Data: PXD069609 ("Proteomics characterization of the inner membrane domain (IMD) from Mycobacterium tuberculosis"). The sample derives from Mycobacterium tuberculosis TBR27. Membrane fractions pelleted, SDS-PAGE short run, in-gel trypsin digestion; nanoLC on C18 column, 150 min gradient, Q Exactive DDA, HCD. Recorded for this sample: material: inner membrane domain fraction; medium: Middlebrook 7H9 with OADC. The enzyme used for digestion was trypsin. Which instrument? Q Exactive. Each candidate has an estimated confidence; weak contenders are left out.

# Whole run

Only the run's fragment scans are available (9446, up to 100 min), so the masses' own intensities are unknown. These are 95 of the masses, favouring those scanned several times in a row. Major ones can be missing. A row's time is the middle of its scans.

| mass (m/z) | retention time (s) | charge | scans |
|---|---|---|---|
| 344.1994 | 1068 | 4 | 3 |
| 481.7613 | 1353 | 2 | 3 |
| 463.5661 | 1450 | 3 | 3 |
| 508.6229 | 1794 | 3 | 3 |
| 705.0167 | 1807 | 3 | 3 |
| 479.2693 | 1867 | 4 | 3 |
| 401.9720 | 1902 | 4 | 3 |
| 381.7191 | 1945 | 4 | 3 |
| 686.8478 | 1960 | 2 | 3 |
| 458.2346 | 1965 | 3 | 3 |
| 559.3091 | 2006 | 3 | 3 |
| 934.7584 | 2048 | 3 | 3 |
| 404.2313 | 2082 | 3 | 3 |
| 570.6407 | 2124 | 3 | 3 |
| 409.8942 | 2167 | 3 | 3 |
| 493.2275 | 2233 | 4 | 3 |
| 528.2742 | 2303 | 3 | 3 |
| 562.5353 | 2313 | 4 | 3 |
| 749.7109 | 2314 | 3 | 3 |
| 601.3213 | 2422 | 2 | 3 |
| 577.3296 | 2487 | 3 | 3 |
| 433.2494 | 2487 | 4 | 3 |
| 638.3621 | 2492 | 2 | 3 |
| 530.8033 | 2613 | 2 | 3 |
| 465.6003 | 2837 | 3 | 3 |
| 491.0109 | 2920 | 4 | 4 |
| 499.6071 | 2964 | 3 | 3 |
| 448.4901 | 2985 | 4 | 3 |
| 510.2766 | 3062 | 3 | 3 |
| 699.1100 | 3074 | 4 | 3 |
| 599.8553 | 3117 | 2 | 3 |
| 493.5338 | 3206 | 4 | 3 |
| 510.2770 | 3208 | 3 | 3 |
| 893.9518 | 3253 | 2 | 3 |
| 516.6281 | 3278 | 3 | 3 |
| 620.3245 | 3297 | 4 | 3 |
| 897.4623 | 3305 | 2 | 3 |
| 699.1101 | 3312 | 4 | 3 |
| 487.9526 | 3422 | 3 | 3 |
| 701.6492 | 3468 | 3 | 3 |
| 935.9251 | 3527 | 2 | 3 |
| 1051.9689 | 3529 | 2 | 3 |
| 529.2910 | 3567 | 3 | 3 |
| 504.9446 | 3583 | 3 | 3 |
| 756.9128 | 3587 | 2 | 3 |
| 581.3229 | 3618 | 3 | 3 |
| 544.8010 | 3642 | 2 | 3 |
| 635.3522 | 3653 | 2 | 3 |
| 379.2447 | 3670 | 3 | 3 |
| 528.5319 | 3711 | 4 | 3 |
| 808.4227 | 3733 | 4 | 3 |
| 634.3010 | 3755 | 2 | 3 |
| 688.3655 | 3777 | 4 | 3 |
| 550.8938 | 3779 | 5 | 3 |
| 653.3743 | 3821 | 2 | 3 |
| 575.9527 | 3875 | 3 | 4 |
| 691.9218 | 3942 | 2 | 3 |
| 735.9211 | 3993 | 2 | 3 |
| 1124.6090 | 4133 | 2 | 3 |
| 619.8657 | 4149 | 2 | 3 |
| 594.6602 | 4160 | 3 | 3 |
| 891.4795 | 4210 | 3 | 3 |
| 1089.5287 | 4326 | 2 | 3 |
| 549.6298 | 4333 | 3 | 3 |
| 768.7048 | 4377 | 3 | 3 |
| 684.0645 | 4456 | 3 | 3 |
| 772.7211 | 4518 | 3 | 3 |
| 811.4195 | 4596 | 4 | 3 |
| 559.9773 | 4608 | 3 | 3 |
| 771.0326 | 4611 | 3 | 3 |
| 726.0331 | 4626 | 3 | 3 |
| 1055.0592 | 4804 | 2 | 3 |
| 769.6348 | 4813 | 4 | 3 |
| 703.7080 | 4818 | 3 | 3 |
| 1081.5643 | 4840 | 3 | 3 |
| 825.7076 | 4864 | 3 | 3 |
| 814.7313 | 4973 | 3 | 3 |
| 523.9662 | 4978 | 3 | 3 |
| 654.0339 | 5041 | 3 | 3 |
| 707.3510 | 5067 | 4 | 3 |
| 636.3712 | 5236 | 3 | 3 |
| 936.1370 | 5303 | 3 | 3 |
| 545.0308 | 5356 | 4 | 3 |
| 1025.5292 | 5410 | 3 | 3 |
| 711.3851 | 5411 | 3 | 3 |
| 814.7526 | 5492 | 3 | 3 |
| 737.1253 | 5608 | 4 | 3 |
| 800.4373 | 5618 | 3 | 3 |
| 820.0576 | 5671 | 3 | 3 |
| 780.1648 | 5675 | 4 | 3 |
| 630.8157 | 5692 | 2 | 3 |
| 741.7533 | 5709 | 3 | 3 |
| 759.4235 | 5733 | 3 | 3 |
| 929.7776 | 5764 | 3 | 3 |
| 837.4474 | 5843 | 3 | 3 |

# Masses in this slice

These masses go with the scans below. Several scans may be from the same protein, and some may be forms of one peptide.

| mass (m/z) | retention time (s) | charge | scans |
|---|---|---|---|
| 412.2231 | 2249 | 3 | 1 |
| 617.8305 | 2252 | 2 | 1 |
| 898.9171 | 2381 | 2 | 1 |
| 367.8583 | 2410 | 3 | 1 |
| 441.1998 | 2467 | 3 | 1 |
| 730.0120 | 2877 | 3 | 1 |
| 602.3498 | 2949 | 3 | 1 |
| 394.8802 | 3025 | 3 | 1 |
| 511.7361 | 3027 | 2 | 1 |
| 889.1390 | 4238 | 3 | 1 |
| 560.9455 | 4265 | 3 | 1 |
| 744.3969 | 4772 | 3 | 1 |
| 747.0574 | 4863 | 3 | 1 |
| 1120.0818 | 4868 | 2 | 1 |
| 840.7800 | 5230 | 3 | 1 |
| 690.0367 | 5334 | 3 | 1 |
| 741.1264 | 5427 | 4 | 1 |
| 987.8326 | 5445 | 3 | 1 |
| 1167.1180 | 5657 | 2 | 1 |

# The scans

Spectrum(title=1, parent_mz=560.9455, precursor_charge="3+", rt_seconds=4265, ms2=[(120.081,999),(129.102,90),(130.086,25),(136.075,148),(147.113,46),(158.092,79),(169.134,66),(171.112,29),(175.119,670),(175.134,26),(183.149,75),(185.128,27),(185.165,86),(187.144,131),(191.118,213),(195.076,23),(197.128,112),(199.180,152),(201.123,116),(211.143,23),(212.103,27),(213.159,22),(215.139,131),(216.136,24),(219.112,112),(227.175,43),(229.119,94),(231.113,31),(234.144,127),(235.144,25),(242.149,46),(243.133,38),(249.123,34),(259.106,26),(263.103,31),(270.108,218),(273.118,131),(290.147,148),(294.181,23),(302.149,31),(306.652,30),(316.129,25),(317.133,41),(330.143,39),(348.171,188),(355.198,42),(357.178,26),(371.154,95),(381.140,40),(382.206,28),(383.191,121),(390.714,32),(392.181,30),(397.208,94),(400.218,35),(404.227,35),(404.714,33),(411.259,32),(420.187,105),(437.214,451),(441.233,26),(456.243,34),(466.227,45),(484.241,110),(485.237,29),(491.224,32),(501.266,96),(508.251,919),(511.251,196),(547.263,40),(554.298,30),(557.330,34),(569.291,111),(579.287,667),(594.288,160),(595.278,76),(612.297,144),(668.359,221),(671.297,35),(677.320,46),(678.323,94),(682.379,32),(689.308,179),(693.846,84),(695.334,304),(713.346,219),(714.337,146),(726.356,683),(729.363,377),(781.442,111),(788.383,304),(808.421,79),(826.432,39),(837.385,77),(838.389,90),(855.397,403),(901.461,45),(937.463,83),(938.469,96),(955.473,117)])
Annotation: 175.119 y1 +R, 290.147 y2 +D, 437.214 y3 +F, 219.112 y3^2+, 508.251 y4 +A, 579.287 y5 +A, 726.356 y6 +F, 855.397 y7 +E, 371.154 b4, 484.241 b5 +L, 612.297 b6 +Q, 713.346 b7 +T, 826.432 b8 +L, 955.473 b9 +E, 158.092 y1-NH3, 273.118 y2-NH3, 420.187 y3-NH3, 491.224 y4-NH3, 837.385 y7-H2O, 466.227 b5-H2O, 594.288 b6-H2O, 595.278 b6-NH3, 695.334 b7-H2O, 808.421 b8-H2O, 937.463 b9-H2O, 171.112 a2, 456.243 a5, 187.144 internal-TL-CO, 197.128 internal-TL-H2O, 201.123 internal-DL-CO, 215.139 internal-TL, 229.119 internal-DL, 242.149 internal-LQ, 243.133 internal-LE, 263.103 internal-FD, 270.108 internal-PGD, 357.178 internal-DLQ, 383.191 internal-PGDL, 511.251 internal-PGDLQ, 120.081 imm(F), 485.237 b5 M+1, 938.469 b9-H2O M+1
Proposed sequence: TPGDLQTLEFAAFDR
Estimated confidence: 99%

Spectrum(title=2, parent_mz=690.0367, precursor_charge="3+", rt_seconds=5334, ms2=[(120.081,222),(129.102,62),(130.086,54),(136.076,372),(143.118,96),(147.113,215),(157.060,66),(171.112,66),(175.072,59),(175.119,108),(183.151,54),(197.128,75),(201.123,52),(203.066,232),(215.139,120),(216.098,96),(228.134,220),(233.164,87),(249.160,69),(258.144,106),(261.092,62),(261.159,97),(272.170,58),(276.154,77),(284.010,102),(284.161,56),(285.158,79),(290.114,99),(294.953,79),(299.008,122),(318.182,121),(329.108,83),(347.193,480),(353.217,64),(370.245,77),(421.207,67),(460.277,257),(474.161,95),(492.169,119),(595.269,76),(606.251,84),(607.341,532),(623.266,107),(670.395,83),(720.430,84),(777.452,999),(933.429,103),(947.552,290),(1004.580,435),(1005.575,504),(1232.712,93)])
Annotation: 147.113 y1 +K, 276.154 y2 +E, 347.193 y3 +A, 460.277 y4 +L, 607.341 y5 +F, 720.430 y6 +L, 777.452 y7 +G, 947.552 y9 +GL, 1004.580 y10 +G, 203.066 b2 +SD, 623.266 b6, 129.102 y1-H2O, 130.086 y1-NH3, 258.144 y2-H2O, 329.108 b4-H2O, 492.169 b5-H2O, 933.429 b10-H2O, 175.072 a2, 595.269 a6, 143.118 internal-GL-CO, 171.112 internal-GL, 197.128 internal-IT-H2O, 215.139 internal-IT, 216.098 internal-TGG, 228.134 internal-GGL, 233.164 internal-LF-CO, 261.159 internal-LF, 285.158 internal-GGLG, 318.182 internal-GLF, 421.207 internal-GSYI, 120.081 imm(F), 136.076 imm(Y), 1005.575 y10 M+1
Proposed sequence: SDGSYIITGGLGGLGLFLAEK
Estimated confidence: 99%

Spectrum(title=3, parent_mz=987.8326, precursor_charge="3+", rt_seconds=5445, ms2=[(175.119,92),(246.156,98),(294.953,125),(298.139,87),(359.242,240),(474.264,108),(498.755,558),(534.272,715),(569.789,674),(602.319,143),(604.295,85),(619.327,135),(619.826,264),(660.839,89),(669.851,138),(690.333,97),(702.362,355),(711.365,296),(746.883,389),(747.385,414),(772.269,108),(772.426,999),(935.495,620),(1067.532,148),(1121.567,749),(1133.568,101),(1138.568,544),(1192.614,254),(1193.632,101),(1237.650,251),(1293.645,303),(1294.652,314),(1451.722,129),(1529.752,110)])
Annotation: 175.119 y1 +R, 246.156 y2 +A, 359.242 y3 +L, 474.264 y4 +D, 602.319 y5 +Q, 772.426 y7 +GL, 935.495 y8 +Y, 1121.567 y9 +W, 1192.614 y10 +A, 1293.645 y11 +T, 1451.722 y13 +SA, 1067.532 b11, 1138.568 b12 +A, 1237.650 b13 +V, 1193.632 y10 M+1, 1294.652 y11 M+1
Proposed sequence: LPEGLTDAQAAAVTTASATAWYGLQDLAR
Estimated confidence: 98%

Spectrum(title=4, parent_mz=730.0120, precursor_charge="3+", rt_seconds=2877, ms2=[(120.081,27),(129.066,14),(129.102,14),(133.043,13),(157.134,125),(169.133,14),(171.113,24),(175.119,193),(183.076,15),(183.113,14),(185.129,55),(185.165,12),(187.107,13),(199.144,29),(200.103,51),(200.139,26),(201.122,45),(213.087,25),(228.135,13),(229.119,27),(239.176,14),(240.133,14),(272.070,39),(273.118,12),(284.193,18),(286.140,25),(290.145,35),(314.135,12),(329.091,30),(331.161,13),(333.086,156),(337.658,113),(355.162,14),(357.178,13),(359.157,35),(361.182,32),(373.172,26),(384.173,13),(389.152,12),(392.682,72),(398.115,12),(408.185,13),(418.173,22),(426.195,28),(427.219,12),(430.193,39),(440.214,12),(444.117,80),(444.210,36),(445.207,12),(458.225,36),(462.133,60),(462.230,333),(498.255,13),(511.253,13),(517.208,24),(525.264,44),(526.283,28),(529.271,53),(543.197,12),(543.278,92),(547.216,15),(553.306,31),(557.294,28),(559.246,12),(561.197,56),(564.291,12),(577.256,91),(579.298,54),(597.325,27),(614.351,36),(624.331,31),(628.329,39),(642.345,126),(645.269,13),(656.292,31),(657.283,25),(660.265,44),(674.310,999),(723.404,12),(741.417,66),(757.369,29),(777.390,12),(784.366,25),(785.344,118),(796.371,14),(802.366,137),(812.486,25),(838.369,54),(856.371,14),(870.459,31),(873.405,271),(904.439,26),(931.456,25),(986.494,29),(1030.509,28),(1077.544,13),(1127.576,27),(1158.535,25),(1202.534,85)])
Annotation: 175.119 y1 +R, 290.145 y2 +D, 361.182 y3 +A, 462.230 y4 +T, 577.256 y5 +D, 674.310 y6 +P, 337.658 y6^2+, 802.366 y7 +Q, 873.405 y8 +A, 986.494 y9 +I, 1158.535 y11 +GD, 185.129 b2 +AI, 444.210 b5 +GSD, 543.278 b6 +V, 642.345 b7 +V, 741.417 b8 +V, 870.459 b9 +E, 1202.534 b12 +C(cam)GD, 273.118 y2-NH3, 445.207 y4-NH3, 559.246 y5-H2O, 656.292 y6-H2O, 657.283 y6-NH3, 784.366 y7-H2O, 785.344 y7-NH3, 392.682 y7-H2O^2+, 856.371 y8-NH3, 426.195 b5-H2O, 525.264 b6-H2O, 624.331 b7-H2O, 723.404 b8-H2O, 157.134 a2, 614.351 a7, 171.113 internal-IG, 199.144 internal-VV, 200.103 internal-AQ, 201.122 internal-VE-CO, 213.087 internal-PD, 229.119 internal-VE, 286.140 internal-GDI, 314.135 internal-PDT, 333.086 internal-C(cam)GD, 357.178 internal-GDIA, 359.157 internal-GSDV, 373.172 internal-IGSD, 389.152 internal-VEC(cam), 462.133 internal-EC(cam)GD, 133.043 imm(C(cam))
Proposed sequence: AIGSDVVVEC(cam)GDIAQPDTADR
Estimated confidence: 99%

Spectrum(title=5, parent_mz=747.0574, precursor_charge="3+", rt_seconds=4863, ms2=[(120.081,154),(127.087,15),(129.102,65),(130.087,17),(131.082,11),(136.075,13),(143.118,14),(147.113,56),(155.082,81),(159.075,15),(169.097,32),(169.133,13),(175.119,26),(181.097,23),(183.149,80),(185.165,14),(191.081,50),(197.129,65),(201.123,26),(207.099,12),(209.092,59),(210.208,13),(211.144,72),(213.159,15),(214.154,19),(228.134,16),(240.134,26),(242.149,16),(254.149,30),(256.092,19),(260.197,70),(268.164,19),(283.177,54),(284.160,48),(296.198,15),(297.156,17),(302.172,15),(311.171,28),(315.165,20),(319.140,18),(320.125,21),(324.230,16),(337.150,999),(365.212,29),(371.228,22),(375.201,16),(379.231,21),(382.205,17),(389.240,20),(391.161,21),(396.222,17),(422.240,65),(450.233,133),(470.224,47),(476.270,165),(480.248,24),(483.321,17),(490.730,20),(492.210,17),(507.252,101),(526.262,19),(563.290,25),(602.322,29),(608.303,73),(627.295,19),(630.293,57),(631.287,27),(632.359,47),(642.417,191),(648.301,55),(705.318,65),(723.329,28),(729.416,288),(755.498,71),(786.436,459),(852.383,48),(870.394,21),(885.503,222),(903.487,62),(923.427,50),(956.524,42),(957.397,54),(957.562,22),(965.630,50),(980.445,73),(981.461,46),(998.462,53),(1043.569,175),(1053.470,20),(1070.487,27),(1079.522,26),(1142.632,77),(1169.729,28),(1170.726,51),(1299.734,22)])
Annotation: 147.113 y1 +K, 260.197 y2 +L, 389.240 y3 +E, 476.270 y4 +S, 632.359 y6 +GV, 729.416 y7 +P, 365.212 y7^2+, 786.436 y8 +G, 885.503 y9 +V, 1043.569 y11 +SA, 1142.632 y12 +V, 209.092 b2 +(pyro)-QP, 337.150 b3 +Q, 450.233 b4 +L, 507.252 b5 +G, 608.303 b6 +T, 723.329 b7 +D, 870.394 b8 +F, 998.462 b10 +AG, 129.102 y1-H2O, 130.087 y1-NH3, 371.228 y3-H2O, 191.081 b2-H2O, 319.140 b3-H2O, 320.125 b3-NH3, 705.318 b7-H2O, 852.383 b8-H2O, 923.427 b9-H2O, 980.445 b10-H2O, 1079.522 b11-H2O, 181.097 a2, 422.240 a4, 127.087 internal-GP-CO, 131.082 internal-GT-CO, 155.082 internal-GP, 159.075 internal-GT, 214.154 internal-QL-CO, 228.134 internal-AGV, 242.149 internal-QL, 254.149 internal-VGP, 311.171 internal-VGPG, 315.165 internal-SAVG, 375.201 internal-FAGV, 391.161 internal-DFAG, 396.222 internal-PQLG, 470.224 internal-PGVSE, 120.081 imm(F), 981.461 b10-H2O M+1
Proposed sequence: (pyro)-QPQLGTDFAGVVSAVGPGVSELK
Estimated confidence: 99%

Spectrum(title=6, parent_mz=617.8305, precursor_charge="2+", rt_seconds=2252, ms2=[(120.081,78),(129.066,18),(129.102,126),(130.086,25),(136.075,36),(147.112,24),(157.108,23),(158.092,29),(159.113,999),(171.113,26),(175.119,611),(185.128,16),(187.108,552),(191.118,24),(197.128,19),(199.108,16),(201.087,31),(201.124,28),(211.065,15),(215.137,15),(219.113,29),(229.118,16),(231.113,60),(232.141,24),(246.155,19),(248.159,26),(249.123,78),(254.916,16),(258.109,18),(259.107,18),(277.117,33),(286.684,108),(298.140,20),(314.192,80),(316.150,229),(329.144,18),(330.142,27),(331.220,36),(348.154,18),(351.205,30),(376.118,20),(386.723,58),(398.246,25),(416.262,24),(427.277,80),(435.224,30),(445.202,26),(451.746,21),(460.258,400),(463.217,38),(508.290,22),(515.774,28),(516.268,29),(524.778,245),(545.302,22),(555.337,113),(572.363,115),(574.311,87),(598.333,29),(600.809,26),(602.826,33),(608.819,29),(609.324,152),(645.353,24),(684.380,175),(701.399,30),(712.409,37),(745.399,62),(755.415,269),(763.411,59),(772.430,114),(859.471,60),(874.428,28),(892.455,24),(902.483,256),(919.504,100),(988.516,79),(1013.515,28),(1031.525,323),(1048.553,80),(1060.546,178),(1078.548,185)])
Annotation: 175.119 y1 +R, 331.220 y2 +R, 572.363 y4 +QI, 701.399 y5 +E, 351.205 y5^2+, 772.430 y6 +A, 386.723 y6^2+, 919.504 y7 +F, 460.258 y7^2+, 1048.553 y8 +E, 524.778 y8^2+, 574.311 y9^2+ +V, 187.108 b2 +SV, 316.150 b3 +E, 463.217 b4 +F, 1060.546 b9, 157.108 y1-H2O, 158.092 y1-NH3, 314.192 y2-NH3, 427.277 y3-NH3, 555.337 y4-NH3, 684.380 y5-NH3, 755.415 y6-NH3, 902.483 y7-NH3, 451.746 y7-NH3^2+, 1031.525 y8-NH3, 515.774 y8-H2O^2+, 516.268 y8-NH3^2+, 298.140 b3-H2O, 445.202 b4-H2O, 159.113 a2, 435.224 a4, 608.819 precursor-H2O^2+, 609.324 precursor-NH3^2+, 191.118 internal-FA-CO, 201.087 internal-AE, 201.124 internal-VE-CO, 219.113 internal-FA, 229.118 internal-VE, 249.123 internal-EF-CO, 258.109 internal-EQ, 259.107 internal-EF-H2O, 277.117 internal-EF, 329.144 internal-AEQ, 330.142 internal-EFA-H2O, 348.154 internal-EFA, 398.246 internal-QIR, 120.081 imm(F)
Proposed sequence: SVEFAEQIRR
Estimated confidence: 99%

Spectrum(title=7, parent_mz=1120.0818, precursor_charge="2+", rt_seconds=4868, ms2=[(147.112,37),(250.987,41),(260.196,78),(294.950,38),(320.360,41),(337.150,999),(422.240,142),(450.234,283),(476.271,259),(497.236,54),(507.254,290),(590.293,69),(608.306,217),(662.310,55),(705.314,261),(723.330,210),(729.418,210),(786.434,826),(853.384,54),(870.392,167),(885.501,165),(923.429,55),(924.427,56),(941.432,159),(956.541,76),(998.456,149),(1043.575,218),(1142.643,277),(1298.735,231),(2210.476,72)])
The same neutral mass as scan 5, in a different charge state and at about the same time. Recurring here: scan 5's y1, y2, y4, y7, y8, y9, y11 and y12.
Annotation: 147.112 y1 +K, 260.196 y2 +L, 476.271 y4 +SE, 729.418 y7 +PGV, 786.434 y8 +G, 885.501 y9 +V, 956.541 y10 +A, 1043.575 y11 +S, 1142.643 y12 +V, 1298.735 y14 +GV, 337.150 b3 +(pyro)-QPQ, 450.234 b4 +L, 507.254 b5 +G, 608.306 b6 +T, 723.330 b7 +D, 870.392 b8 +F, 941.432 b9 +A, 998.456 b10 +G, 590.293 b6-H2O, 705.314 b7-H2O, 853.384 b8-NH3, 923.429 b9-H2O, 422.240 a4, 924.427 b9-H2O M+1
Proposed sequence: (pyro)-QPQLGTDFAGVVSAVGPGVSELK
Estimated confidence: 99%

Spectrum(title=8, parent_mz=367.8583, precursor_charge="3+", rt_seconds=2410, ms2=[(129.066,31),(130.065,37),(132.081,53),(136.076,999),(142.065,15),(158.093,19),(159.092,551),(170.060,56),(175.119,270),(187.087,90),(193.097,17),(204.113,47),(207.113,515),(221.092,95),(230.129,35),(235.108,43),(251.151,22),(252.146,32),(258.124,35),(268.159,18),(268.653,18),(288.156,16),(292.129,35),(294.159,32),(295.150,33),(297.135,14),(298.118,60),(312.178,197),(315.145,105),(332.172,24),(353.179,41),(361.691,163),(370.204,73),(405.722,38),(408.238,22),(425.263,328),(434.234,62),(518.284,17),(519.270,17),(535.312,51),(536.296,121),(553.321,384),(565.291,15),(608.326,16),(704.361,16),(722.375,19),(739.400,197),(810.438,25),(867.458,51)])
Annotation: 175.119 y1 +R, 312.178 y2 +H, 425.263 y3 +L, 553.321 y4 +Q, 739.400 y5 +W, 370.204 y5^2+, 810.438 y6 +A, 405.722 y6^2+, 867.458 y7 +G, 434.234 y7^2+, 235.108 b2 +AY, 292.129 b3 +G, 158.093 y1-NH3, 295.150 y2-NH3, 408.238 y3-NH3, 535.312 y4-H2O, 536.296 y4-NH3, 268.653 y4-NH3^2+, 722.375 y5-NH3, 361.691 y5-NH3^2+, 207.113 a2, 129.066 internal-GA, 193.097 internal-YG-CO, 221.092 internal-YG, 230.129 internal-AW-CO, 251.151 internal-LH, 258.124 internal-AW, 315.145 internal-WQ, 565.291 internal-WQLH, 136.076 imm(Y), 159.092 imm(W)
Proposed sequence: AYGAWQLHR
Estimated confidence: 99%

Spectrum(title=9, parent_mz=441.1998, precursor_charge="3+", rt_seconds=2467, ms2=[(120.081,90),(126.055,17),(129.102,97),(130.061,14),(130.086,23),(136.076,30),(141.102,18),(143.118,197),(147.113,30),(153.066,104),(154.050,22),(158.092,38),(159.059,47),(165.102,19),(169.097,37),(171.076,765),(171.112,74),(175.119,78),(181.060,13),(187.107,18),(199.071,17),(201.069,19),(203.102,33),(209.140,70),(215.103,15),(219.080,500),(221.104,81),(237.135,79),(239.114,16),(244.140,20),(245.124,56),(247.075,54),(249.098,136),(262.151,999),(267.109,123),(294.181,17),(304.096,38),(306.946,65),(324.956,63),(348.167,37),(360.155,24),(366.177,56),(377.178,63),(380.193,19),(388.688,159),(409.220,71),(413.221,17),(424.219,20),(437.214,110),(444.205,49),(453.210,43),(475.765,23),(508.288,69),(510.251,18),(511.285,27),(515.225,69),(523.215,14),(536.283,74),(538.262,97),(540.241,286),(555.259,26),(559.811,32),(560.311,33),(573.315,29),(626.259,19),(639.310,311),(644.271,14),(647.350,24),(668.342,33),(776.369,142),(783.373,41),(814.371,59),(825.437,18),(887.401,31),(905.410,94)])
Annotation: 175.119 y1 +R, 262.151 y2 +S, 377.178 y3 +D, 540.241 y4 +Y, 639.310 y5 +V, 776.369 y6 +H, 388.688 y6^2+, 905.410 y7 +E, 453.210 y7^2+, 538.262 y9^2+ +GI, 247.075 b2 +DM, 304.096 b3 +G, 158.092 y1-NH3, 244.140 y2-H2O, 245.124 y2-NH3, 360.155 y3-NH3, 523.215 y4-NH3, 887.401 y7-H2O, 444.205 y7-H2O^2+, 219.080 a2, 143.118 internal-GI-CO, 171.112 internal-GI, 209.140 internal-HV-CO, 237.135 internal-HV, 239.114 internal-EH-CO, 249.098 internal-EH-H2O, 267.109 internal-EH, 348.167 internal-EHV-H2O, 366.177 internal-EHV, 380.193 internal-IEH, 437.214 internal-GIEH, 515.225 internal-HVYD, 136.076 imm(Y)
Proposed sequence: DMGIEHVYDSR
Estimated confidence: 99%

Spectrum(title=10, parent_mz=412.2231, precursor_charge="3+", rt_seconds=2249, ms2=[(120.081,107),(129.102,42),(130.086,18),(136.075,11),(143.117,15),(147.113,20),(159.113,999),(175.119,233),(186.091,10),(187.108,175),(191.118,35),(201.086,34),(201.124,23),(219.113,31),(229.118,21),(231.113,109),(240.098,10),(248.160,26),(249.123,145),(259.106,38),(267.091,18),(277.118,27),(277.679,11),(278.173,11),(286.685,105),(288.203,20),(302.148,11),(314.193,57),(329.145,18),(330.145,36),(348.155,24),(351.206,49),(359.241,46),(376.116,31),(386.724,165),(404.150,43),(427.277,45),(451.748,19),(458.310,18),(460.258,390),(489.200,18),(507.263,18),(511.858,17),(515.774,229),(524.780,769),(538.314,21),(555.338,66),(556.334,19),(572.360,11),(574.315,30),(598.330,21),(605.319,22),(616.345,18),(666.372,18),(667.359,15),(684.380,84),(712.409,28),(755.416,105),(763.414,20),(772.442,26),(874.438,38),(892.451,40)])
The same neutral mass as scan 6, in a different charge state and at about the same time. Shared peaks include scan 6's y1, y4, y5^2+, y6, y6^2+, y7^2+, y8^2+ and y9^2+.
Annotation: 175.119 y1 +R, 572.360 y4 +QIR, 286.685 y4^2+, 351.206 y5^2+ +E, 772.442 y6 +A, 386.724 y6^2+, 460.258 y7^2+ +F, 524.780 y8^2+ +E, 574.315 y9^2+ +V, 187.108 b2 +SV, 314.193 y2-NH3, 427.277 y3-NH3, 555.338 y4-NH3, 278.173 y4-NH3^2+, 684.380 y5-NH3, 755.416 y6-NH3, 451.748 y7-NH3^2+, 515.774 y8-H2O^2+, 159.113 a2, 191.118 internal-FA-CO, 201.086 internal-AE, 201.124 internal-VE-CO, 219.113 internal-FA, 229.118 internal-VE, 249.123 internal-EF-CO, 259.106 internal-EF-H2O, 277.118 internal-EF, 329.145 internal-AEQ, 330.145 internal-EFA-H2O, 348.155 internal-EFA, 120.081 imm(F), 556.334 y4-NH3 M+1
Proposed sequence: SVEFAEQIRR
Estimated confidence: 99%

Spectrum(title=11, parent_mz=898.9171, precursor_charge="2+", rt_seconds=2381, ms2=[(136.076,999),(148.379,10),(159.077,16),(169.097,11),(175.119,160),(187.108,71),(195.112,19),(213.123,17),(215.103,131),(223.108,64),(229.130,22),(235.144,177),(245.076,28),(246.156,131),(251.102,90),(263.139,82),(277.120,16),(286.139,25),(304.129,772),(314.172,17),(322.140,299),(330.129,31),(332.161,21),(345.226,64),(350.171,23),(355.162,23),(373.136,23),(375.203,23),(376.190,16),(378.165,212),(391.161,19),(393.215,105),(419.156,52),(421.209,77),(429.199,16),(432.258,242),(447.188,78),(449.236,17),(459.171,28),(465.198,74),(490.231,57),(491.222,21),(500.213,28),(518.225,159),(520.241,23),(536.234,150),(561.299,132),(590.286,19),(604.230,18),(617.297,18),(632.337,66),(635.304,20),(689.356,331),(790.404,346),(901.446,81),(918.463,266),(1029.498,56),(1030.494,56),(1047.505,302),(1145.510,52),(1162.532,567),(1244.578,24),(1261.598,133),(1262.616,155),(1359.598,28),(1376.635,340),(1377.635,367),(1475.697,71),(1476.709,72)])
Annotation: 175.119 y1 +R, 246.156 y2 +A, 345.226 y3 +V, 432.258 y4 +S, 561.299 y5 +E, 632.337 y6 +A, 689.356 y7 +G, 790.404 y8 +T, 918.463 y9 +Q, 1047.505 y10 +E, 1162.532 y11 +D, 1261.598 y12 +V, 1376.635 y13 +D, 1475.697 y14 +V, 159.077 b2 +AS, 322.140 b3 +Y, 421.209 b4 +V, 536.234 b5 +D, 635.304 b6 +V, 229.130 y2-NH3, 901.446 y9-NH3, 1029.498 y10-H2O, 1145.510 y11-NH3, 1244.578 y12-NH3, 1359.598 y13-NH3, 304.129 b3-H2O, 518.225 b5-H2O, 617.297 b6-H2O, 393.215 a4, 169.097 internal-SV-H2O, 187.108 internal-SV, 215.103 internal-VD, 223.108 internal-SY-CO, 235.144 internal-YV-CO, 245.076 internal-DE, 251.102 internal-SY, 263.139 internal-YV, 314.172 internal-VDV, 330.129 internal-DVD, 332.161 internal-SYV-H2O, 350.171 internal-SYV, 373.136 internal-DEQ, 378.165 internal-YVD, 429.199 internal-VDVD, 459.171 internal-DVDE, 465.198 internal-SYVD, 136.076 imm(Y), 1030.494 y10-H2O M+1, 1262.616 y12 M+1, 1377.635 y13 M+1, 1476.709 y14 M+1
Proposed sequence: ASYVDVDEQTGAESVAR
Estimated confidence: 99%

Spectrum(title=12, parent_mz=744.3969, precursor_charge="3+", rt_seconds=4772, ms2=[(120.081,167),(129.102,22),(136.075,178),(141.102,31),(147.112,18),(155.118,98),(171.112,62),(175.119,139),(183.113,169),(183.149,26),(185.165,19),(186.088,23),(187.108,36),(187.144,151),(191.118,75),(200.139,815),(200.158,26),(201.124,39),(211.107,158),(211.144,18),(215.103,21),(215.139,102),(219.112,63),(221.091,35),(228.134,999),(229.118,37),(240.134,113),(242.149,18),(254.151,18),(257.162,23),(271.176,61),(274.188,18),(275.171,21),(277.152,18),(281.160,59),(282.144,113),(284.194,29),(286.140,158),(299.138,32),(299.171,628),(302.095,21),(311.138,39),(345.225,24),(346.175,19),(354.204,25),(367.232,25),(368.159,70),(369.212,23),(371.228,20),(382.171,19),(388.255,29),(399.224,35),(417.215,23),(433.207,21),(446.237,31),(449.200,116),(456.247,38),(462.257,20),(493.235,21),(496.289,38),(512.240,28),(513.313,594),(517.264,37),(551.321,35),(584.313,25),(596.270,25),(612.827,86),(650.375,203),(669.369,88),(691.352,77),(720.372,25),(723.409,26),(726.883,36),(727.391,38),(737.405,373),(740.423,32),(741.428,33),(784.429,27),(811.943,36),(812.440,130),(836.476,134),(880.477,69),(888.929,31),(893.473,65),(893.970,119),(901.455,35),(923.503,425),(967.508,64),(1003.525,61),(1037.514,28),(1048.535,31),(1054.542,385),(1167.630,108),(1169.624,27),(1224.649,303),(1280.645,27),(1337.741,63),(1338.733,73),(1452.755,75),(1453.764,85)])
Annotation: 175.119 y1 +R, 274.188 y2 +V, 345.225 y3 +A, 513.313 y5 +PA, 257.162 y5^2+, 650.375 y6 +H, 737.405 y7 +S, 369.212 y7^2+, 836.476 y8 +V, 923.503 y9 +S, 462.257 y9^2+, 1054.542 y10 +M, 1167.630 y11 +L, 584.313 y11^2+, 1224.649 y12 +G, 612.827 y12^2+, 1337.741 y13 +L, 669.369 y13^2+, 1452.755 y14 +D, 726.883 y14^2+, 811.943 y16^2+ +GL, 893.473 y17^2+ +Y, 228.134 b2 +NL, 299.171 b3 +A, 446.237 b4 +F, 496.289 y5-NH3, 720.372 y7-NH3, 1037.514 y10-NH3, 211.107 b2-NH3, 281.160 b3-H2O, 282.144 b3-NH3, 200.139 a2, 271.176 a3, 171.112 internal-GL, 187.108 internal-SV, 191.118 internal-AF-CO, 201.124 internal-LD-CO, 219.112 internal-AF, 221.091 internal-YG, 229.118 internal-LD, 240.134 internal-PAA, 242.149 internal-AAV, 284.194 internal-LGL, 286.140 internal-GLD, 311.138 internal-FY, 368.159 internal-FYG, 382.171 internal-AFY, 399.224 internal-GLDL, 449.200 internal-YGLD, 120.081 imm(F), 136.075 imm(Y), 727.391 y14^2+ M+1, 893.970 y17^2+ M+1, 1338.733 y13 M+1, 1453.764 y14 M+1
Proposed sequence: NLAFYGLDLGLMSVSHPAAVR
Estimated confidence: 90%

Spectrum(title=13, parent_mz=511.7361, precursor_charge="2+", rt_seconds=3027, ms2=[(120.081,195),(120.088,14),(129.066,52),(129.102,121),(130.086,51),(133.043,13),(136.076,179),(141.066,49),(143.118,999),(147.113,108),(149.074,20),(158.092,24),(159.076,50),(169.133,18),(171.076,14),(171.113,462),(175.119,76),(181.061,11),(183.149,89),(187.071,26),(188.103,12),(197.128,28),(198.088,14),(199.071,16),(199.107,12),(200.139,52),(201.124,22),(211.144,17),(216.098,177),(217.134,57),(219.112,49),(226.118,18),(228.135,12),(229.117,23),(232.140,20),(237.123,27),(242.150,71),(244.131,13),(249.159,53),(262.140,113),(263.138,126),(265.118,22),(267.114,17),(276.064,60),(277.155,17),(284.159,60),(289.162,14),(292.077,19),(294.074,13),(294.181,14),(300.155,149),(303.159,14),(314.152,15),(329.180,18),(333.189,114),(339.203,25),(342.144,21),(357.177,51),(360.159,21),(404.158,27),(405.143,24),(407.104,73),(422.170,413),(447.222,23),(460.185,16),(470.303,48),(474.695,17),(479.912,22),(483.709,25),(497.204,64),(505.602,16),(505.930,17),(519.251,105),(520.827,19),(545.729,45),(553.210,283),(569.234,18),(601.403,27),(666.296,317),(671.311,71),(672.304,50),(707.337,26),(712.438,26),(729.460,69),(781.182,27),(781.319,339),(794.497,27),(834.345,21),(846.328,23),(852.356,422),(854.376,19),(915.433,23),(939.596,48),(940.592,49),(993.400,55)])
Annotation: 147.113 y1 +K, 262.140 y2 +D, 422.170 y3 +C(cam), 553.210 y4 +M, 666.296 y5 +L, 781.319 y6 +D, 852.356 y7 +A, 171.113 b2 +GL, 242.150 b3 +A, 357.177 b4 +D, 129.102 y1-H2O, 130.086 y1-NH3, 244.131 y2-H2O, 404.158 y3-H2O, 405.143 y3-NH3, 834.345 y7-H2O, 143.118 a2, 329.180 a4, 159.076 internal-AD-CO, 187.071 internal-AD, 201.124 internal-DL-CO, 229.117 internal-DL, 276.064 internal-C(cam)D, 292.077 internal-MC(cam), 300.155 internal-LAD, 360.159 internal-DLM, 407.104 internal-MC(cam)D, 133.043 imm(C(cam))
Proposed sequence: GLADLMC(cam)DK
Estimated confidence: 99%

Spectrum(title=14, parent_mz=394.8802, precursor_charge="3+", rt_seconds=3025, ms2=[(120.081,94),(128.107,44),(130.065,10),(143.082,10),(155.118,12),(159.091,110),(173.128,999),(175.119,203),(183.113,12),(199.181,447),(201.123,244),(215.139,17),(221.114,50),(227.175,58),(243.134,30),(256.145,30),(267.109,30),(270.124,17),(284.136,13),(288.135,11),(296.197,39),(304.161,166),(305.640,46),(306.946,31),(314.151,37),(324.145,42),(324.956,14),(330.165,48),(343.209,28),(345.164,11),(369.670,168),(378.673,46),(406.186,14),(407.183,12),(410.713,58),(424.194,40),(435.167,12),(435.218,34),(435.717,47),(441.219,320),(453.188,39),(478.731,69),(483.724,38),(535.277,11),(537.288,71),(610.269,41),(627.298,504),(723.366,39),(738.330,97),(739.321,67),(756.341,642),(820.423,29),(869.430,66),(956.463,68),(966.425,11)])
Annotation: 175.119 y1 +R, 304.161 y2 +E, 441.219 y3 +H, 221.114 y3^2+, 627.298 y4 +W, 314.151 y4^2+, 756.341 y5 +E, 378.673 y5^2+, 869.430 y6 +I, 435.218 y6^2+, 956.463 y7 +S, 478.731 y7^2+, 535.277 y8^2+ +L, 227.175 b2 +LL, 424.194 y3-NH3, 610.269 y4-NH3, 305.640 y4-NH3^2+, 738.330 y5-H2O, 739.321 y5-NH3, 369.670 y5-H2O^2+, 296.197 b3-H2O, 199.181 a2, 173.128 internal-LS-CO, 183.113 internal-LS-H2O, 201.123 internal-LS, 215.139 internal-IE-CO, 243.134 internal-IE, 267.109 internal-HE, 324.145 internal-WH, 330.165 internal-SIE, 453.188 internal-EWH, 159.091 imm(W)
Proposed sequence: LLSIEWHER
Estimated confidence: 99%

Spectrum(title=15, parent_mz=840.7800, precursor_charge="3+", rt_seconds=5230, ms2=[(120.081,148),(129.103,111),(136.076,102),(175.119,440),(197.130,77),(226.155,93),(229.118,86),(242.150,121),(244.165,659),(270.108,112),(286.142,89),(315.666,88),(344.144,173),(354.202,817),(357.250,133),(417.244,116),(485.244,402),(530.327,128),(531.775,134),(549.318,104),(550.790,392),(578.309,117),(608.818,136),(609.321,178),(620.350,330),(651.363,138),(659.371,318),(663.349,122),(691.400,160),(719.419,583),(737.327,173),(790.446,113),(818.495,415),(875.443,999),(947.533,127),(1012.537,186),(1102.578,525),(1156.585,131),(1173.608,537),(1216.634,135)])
Annotation: 175.119 y1 +R, 417.244 y3 +IE, 530.327 y4 +L, 659.371 y5 +E, 875.443 y7 +TD, 1102.578 y9 +NI, 1173.608 y10 +A, 549.318 b6, 620.350 b7 +A, 719.419 b8 +V, 818.495 b9 +V, 947.533 b10 +E, 531.775 b11^2+ +D, 1156.585 y10-NH3, 578.309 y10-H2O^2+, 1216.634 b13-H2O, 608.818 b13-H2O^2+, 129.103 a2, 229.118 internal-VE, 242.150 internal-AAV, 344.144 internal-VED, 609.321 b13-H2O^2+ M+1
Proposed sequence: GVLHAAAVVEDATLANITDELIER
Estimated confidence: 99%

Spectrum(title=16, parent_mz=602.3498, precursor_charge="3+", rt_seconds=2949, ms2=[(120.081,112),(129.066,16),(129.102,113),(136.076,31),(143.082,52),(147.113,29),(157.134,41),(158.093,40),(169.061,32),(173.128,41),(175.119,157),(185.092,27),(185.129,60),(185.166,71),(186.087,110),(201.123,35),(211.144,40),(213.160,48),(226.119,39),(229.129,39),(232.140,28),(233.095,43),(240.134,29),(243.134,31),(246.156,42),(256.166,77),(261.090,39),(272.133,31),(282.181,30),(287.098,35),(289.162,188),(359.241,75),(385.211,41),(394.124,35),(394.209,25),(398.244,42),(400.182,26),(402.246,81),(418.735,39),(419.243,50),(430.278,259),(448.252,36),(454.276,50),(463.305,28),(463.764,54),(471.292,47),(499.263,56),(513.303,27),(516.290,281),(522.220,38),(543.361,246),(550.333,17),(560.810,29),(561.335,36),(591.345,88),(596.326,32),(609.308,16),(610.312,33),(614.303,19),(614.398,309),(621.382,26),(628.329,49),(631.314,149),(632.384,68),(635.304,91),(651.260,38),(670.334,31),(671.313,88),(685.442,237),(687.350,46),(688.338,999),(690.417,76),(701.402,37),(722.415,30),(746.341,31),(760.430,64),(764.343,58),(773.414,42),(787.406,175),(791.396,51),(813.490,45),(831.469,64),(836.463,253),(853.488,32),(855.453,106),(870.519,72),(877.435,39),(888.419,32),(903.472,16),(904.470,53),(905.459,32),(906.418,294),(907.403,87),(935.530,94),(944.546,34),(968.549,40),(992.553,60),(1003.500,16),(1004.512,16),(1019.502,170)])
Annotation: 175.119 y1 +R, 246.156 y2 +A, 359.241 y3 +I, 430.278 y4 +A, 543.361 y5 +I, 614.398 y6 +A, 685.442 y7 +A, 813.490 y8 +Q, 870.519 y9 +G, 853.488 y18^2+, 213.160 b2 +VL, 463.305 b4 +IH, 550.333 b5 +S, 722.415 b7 +AT, 836.463 b9 +GG, 418.735 b9^2+, 935.530 b10 +V, 992.553 b11 +G, 560.810 b12^2+ +Q, 596.326 b13^2+ +A, 158.093 y1-NH3, 229.129 y2-NH3, 185.166 a2, 256.166 internal-AAI
Proposed sequence: VLIHSATGGVGQAAIAIAR
Estimated confidence: 99%

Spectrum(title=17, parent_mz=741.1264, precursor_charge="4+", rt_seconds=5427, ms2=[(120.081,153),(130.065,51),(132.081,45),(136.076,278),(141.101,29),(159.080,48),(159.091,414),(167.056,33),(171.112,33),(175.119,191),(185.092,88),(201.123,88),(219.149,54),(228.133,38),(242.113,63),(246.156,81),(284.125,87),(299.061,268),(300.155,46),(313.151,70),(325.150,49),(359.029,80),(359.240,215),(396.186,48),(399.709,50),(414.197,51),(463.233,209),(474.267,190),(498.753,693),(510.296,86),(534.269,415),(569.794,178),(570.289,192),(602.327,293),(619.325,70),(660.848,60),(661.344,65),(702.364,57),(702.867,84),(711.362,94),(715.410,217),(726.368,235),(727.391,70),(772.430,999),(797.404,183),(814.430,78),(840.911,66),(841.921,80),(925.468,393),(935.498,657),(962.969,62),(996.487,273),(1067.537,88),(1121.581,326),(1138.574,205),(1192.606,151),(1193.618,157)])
The same neutral mass as scan 3, in a different charge state and at about the same time. Shared peaks include that scan's y2, y3, y4, y5, y7, y8, y9 and y10.
Annotation: 175.119 y1 +R, 246.156 y2 +A, 359.240 y3 +L, 474.267 y4 +D, 602.327 y5 +Q, 715.410 y6 +L, 772.430 y7 +G, 935.498 y8 +Y, 1121.581 y9 +W, 1192.606 y10 +A, 510.296 b5, 726.368 b7 +TD, 797.404 b8 +A, 925.468 b9 +Q, 1067.537 b11 +AA, 1138.574 b12 +A, 159.080 internal-AS, 171.112 internal-GL, 201.123 internal-VT, 284.125 internal-PEG, 300.155 internal-EGL, 414.197 internal-GLQD, 136.076 imm(Y), 159.091 imm(W), 1193.618 y10 M+1
Proposed sequence: LPEGLTDAQAAAVTTASATAWYGLQDLAR
Estimated confidence: 98%

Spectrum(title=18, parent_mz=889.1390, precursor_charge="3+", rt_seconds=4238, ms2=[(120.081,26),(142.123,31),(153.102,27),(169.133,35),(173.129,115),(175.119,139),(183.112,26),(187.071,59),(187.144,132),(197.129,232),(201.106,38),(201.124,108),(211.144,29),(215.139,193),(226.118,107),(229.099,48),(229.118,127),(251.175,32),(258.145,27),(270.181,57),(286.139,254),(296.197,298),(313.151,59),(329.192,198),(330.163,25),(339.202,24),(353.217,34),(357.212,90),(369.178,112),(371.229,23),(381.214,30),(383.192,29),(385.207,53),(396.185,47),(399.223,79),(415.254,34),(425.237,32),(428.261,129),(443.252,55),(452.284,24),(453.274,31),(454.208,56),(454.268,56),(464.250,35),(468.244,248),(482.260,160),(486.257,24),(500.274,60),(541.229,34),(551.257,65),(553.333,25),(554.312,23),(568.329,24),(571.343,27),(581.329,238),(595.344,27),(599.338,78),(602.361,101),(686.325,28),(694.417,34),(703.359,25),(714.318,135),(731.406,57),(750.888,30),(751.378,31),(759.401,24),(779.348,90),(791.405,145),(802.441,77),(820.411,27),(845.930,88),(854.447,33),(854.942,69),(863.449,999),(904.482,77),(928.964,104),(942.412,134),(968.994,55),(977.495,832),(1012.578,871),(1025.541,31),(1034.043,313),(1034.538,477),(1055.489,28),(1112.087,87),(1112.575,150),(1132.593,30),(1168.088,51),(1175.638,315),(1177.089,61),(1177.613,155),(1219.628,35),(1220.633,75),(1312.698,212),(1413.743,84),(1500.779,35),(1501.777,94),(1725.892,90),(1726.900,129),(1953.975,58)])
Annotation: 175.119 y1 +R, 602.361 y6, 731.406 y7 +E, 802.441 y8 +A, 1012.578 y10 +PL, 1175.638 y11 +Y, 1312.698 y12 +H, 1413.743 y13 +T, 1500.779 y14 +S, 750.888 y14^2+, 1725.892 y16 +PQ, 863.449 y16^2+, 928.964 y17^2+ +M, 1953.975 y18 +P, 977.495 y18^2+, 1034.043 y19^2+ +L, 1112.087 y21^2+ +GV, 215.139 b2 +LT, 443.252 b4 +VE, 500.274 b5 +G, 599.338 b6 +V, 854.447 y16-H2O^2+, 854.942 y16-NH3^2+, 968.994 y18-NH3^2+, 1168.088 y22-NH3^2+, 197.129 b2-H2O, 296.197 b3-H2O, 425.237 b4-H2O, 482.260 b5-H2O, 581.329 b6-H2O, 694.417 b7-H2O, 187.144 a2, 415.254 a4, 571.343 a6, 173.129 internal-TV-CO, 183.112 internal-TV-H2O, 187.071 internal-EG, 201.106 internal-PM-CO, 201.124 internal-TV, 211.144 internal-LP, 226.118 internal-PQ, 229.099 internal-PM, 229.118 internal-VE, 270.181 internal-GVL, 286.139 internal-VEG, 313.151 internal-PQS, 330.163 internal-TVE, 357.212 internal-ATAI, 385.207 internal-VEGV, 399.223 internal-EGVL, 454.208 internal-PMPQ, 551.257 internal-PQSTH, 714.318 internal-PQSTHY, 751.378 y14^2+ M+1, 1034.538 y19^2+ M+1, 1112.575 y21^2+ M+1, 1726.900 y16 M+1
Proposed sequence: LTVEGVLPMPQSTHYPLAEAATAIR
Estimated confidence: 99%

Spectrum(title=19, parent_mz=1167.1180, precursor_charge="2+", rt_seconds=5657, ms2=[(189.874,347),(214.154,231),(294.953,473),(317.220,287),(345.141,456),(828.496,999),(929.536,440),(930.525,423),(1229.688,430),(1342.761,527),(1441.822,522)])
Annotation: 317.220 y3 +GLK, 828.496 y9, 929.536 y10 +T, 1229.688 y13 +NSV, 1342.761 y14 +L, 1441.822 y15 +V, 345.141 b4, 930.525 y10 M+1
Proposed sequence: DTAGYGVDIVLNSVTGAAQLAGLK
Estimated confidence: 90%

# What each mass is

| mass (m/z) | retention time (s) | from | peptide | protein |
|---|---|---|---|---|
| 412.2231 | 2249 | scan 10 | SVEFAEQIRR | pks5 |
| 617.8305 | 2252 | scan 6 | SVEFAEQIRR | pks5 |
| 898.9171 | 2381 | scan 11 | ASYVDVDEQTGAESVAR | pks5 |
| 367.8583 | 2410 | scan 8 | AYGAWQLHR | pks5 |
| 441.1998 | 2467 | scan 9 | DMGIEHVYDSR | pks5 |
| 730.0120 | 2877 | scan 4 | AIGSDVVVEC(cam)GDIAQPDTADR | pks5 |
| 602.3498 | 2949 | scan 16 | VLIHSATGGVGQAAIAIAR | pks5 |
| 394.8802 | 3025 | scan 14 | LLSIEWHER | pks5 |
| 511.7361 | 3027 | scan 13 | GLADLMC(cam)DK | pks5 |
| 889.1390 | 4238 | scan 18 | LTVEGVLPMPQSTHYPLAEAATAIR | pks5 |
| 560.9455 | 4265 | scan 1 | TPGDLQTLEFAAFDR | pks5 |
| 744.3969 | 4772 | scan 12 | NLAFYGLDLGLMSVSHPAAVR | pks5 |
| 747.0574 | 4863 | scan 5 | (pyro)-QPQLGTDFAGVVSAVGPGVSELK | pks5 |
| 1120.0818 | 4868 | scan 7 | (pyro)-QPQLGTDFAGVVSAVGPGVSELK | pks5 |
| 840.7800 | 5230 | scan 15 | GVLHAAAVVEDATLANITDELIER | pks5 |
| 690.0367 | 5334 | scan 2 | SDGSYIITGGLGGLGLFLAEK | pks5 |
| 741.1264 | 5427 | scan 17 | LPEGLTDAQAAAVTTASATAWYGLQDLAR | pks5 |
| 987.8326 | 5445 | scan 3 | LPEGLTDAQAAAVTTASATAWYGLQDLAR | pks5 |
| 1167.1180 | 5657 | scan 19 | DTAGYGVDIVLNSVTGAAQLAGLK | pks5 |

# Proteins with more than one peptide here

- Scans 1, 2, 3, 4, 5, 6, 7, 8, 9, 10, 11, 12, 13, 14, 15, 16, 17, 18 and 19: 16 peptides of Mycocerosic acid synthase-like polyketide synthase (pks5, O53901). These scans cover residues 1200-1208, 1360-1376, 1427-1441, 1477-1499, 1527-1555, 1562-1580, 1601-1645, 1675-1695, 1704-1728, 1763-1783, 1813-1833, 1847-1870, 1876-1884 and 2089-2097 of its 2108 residues.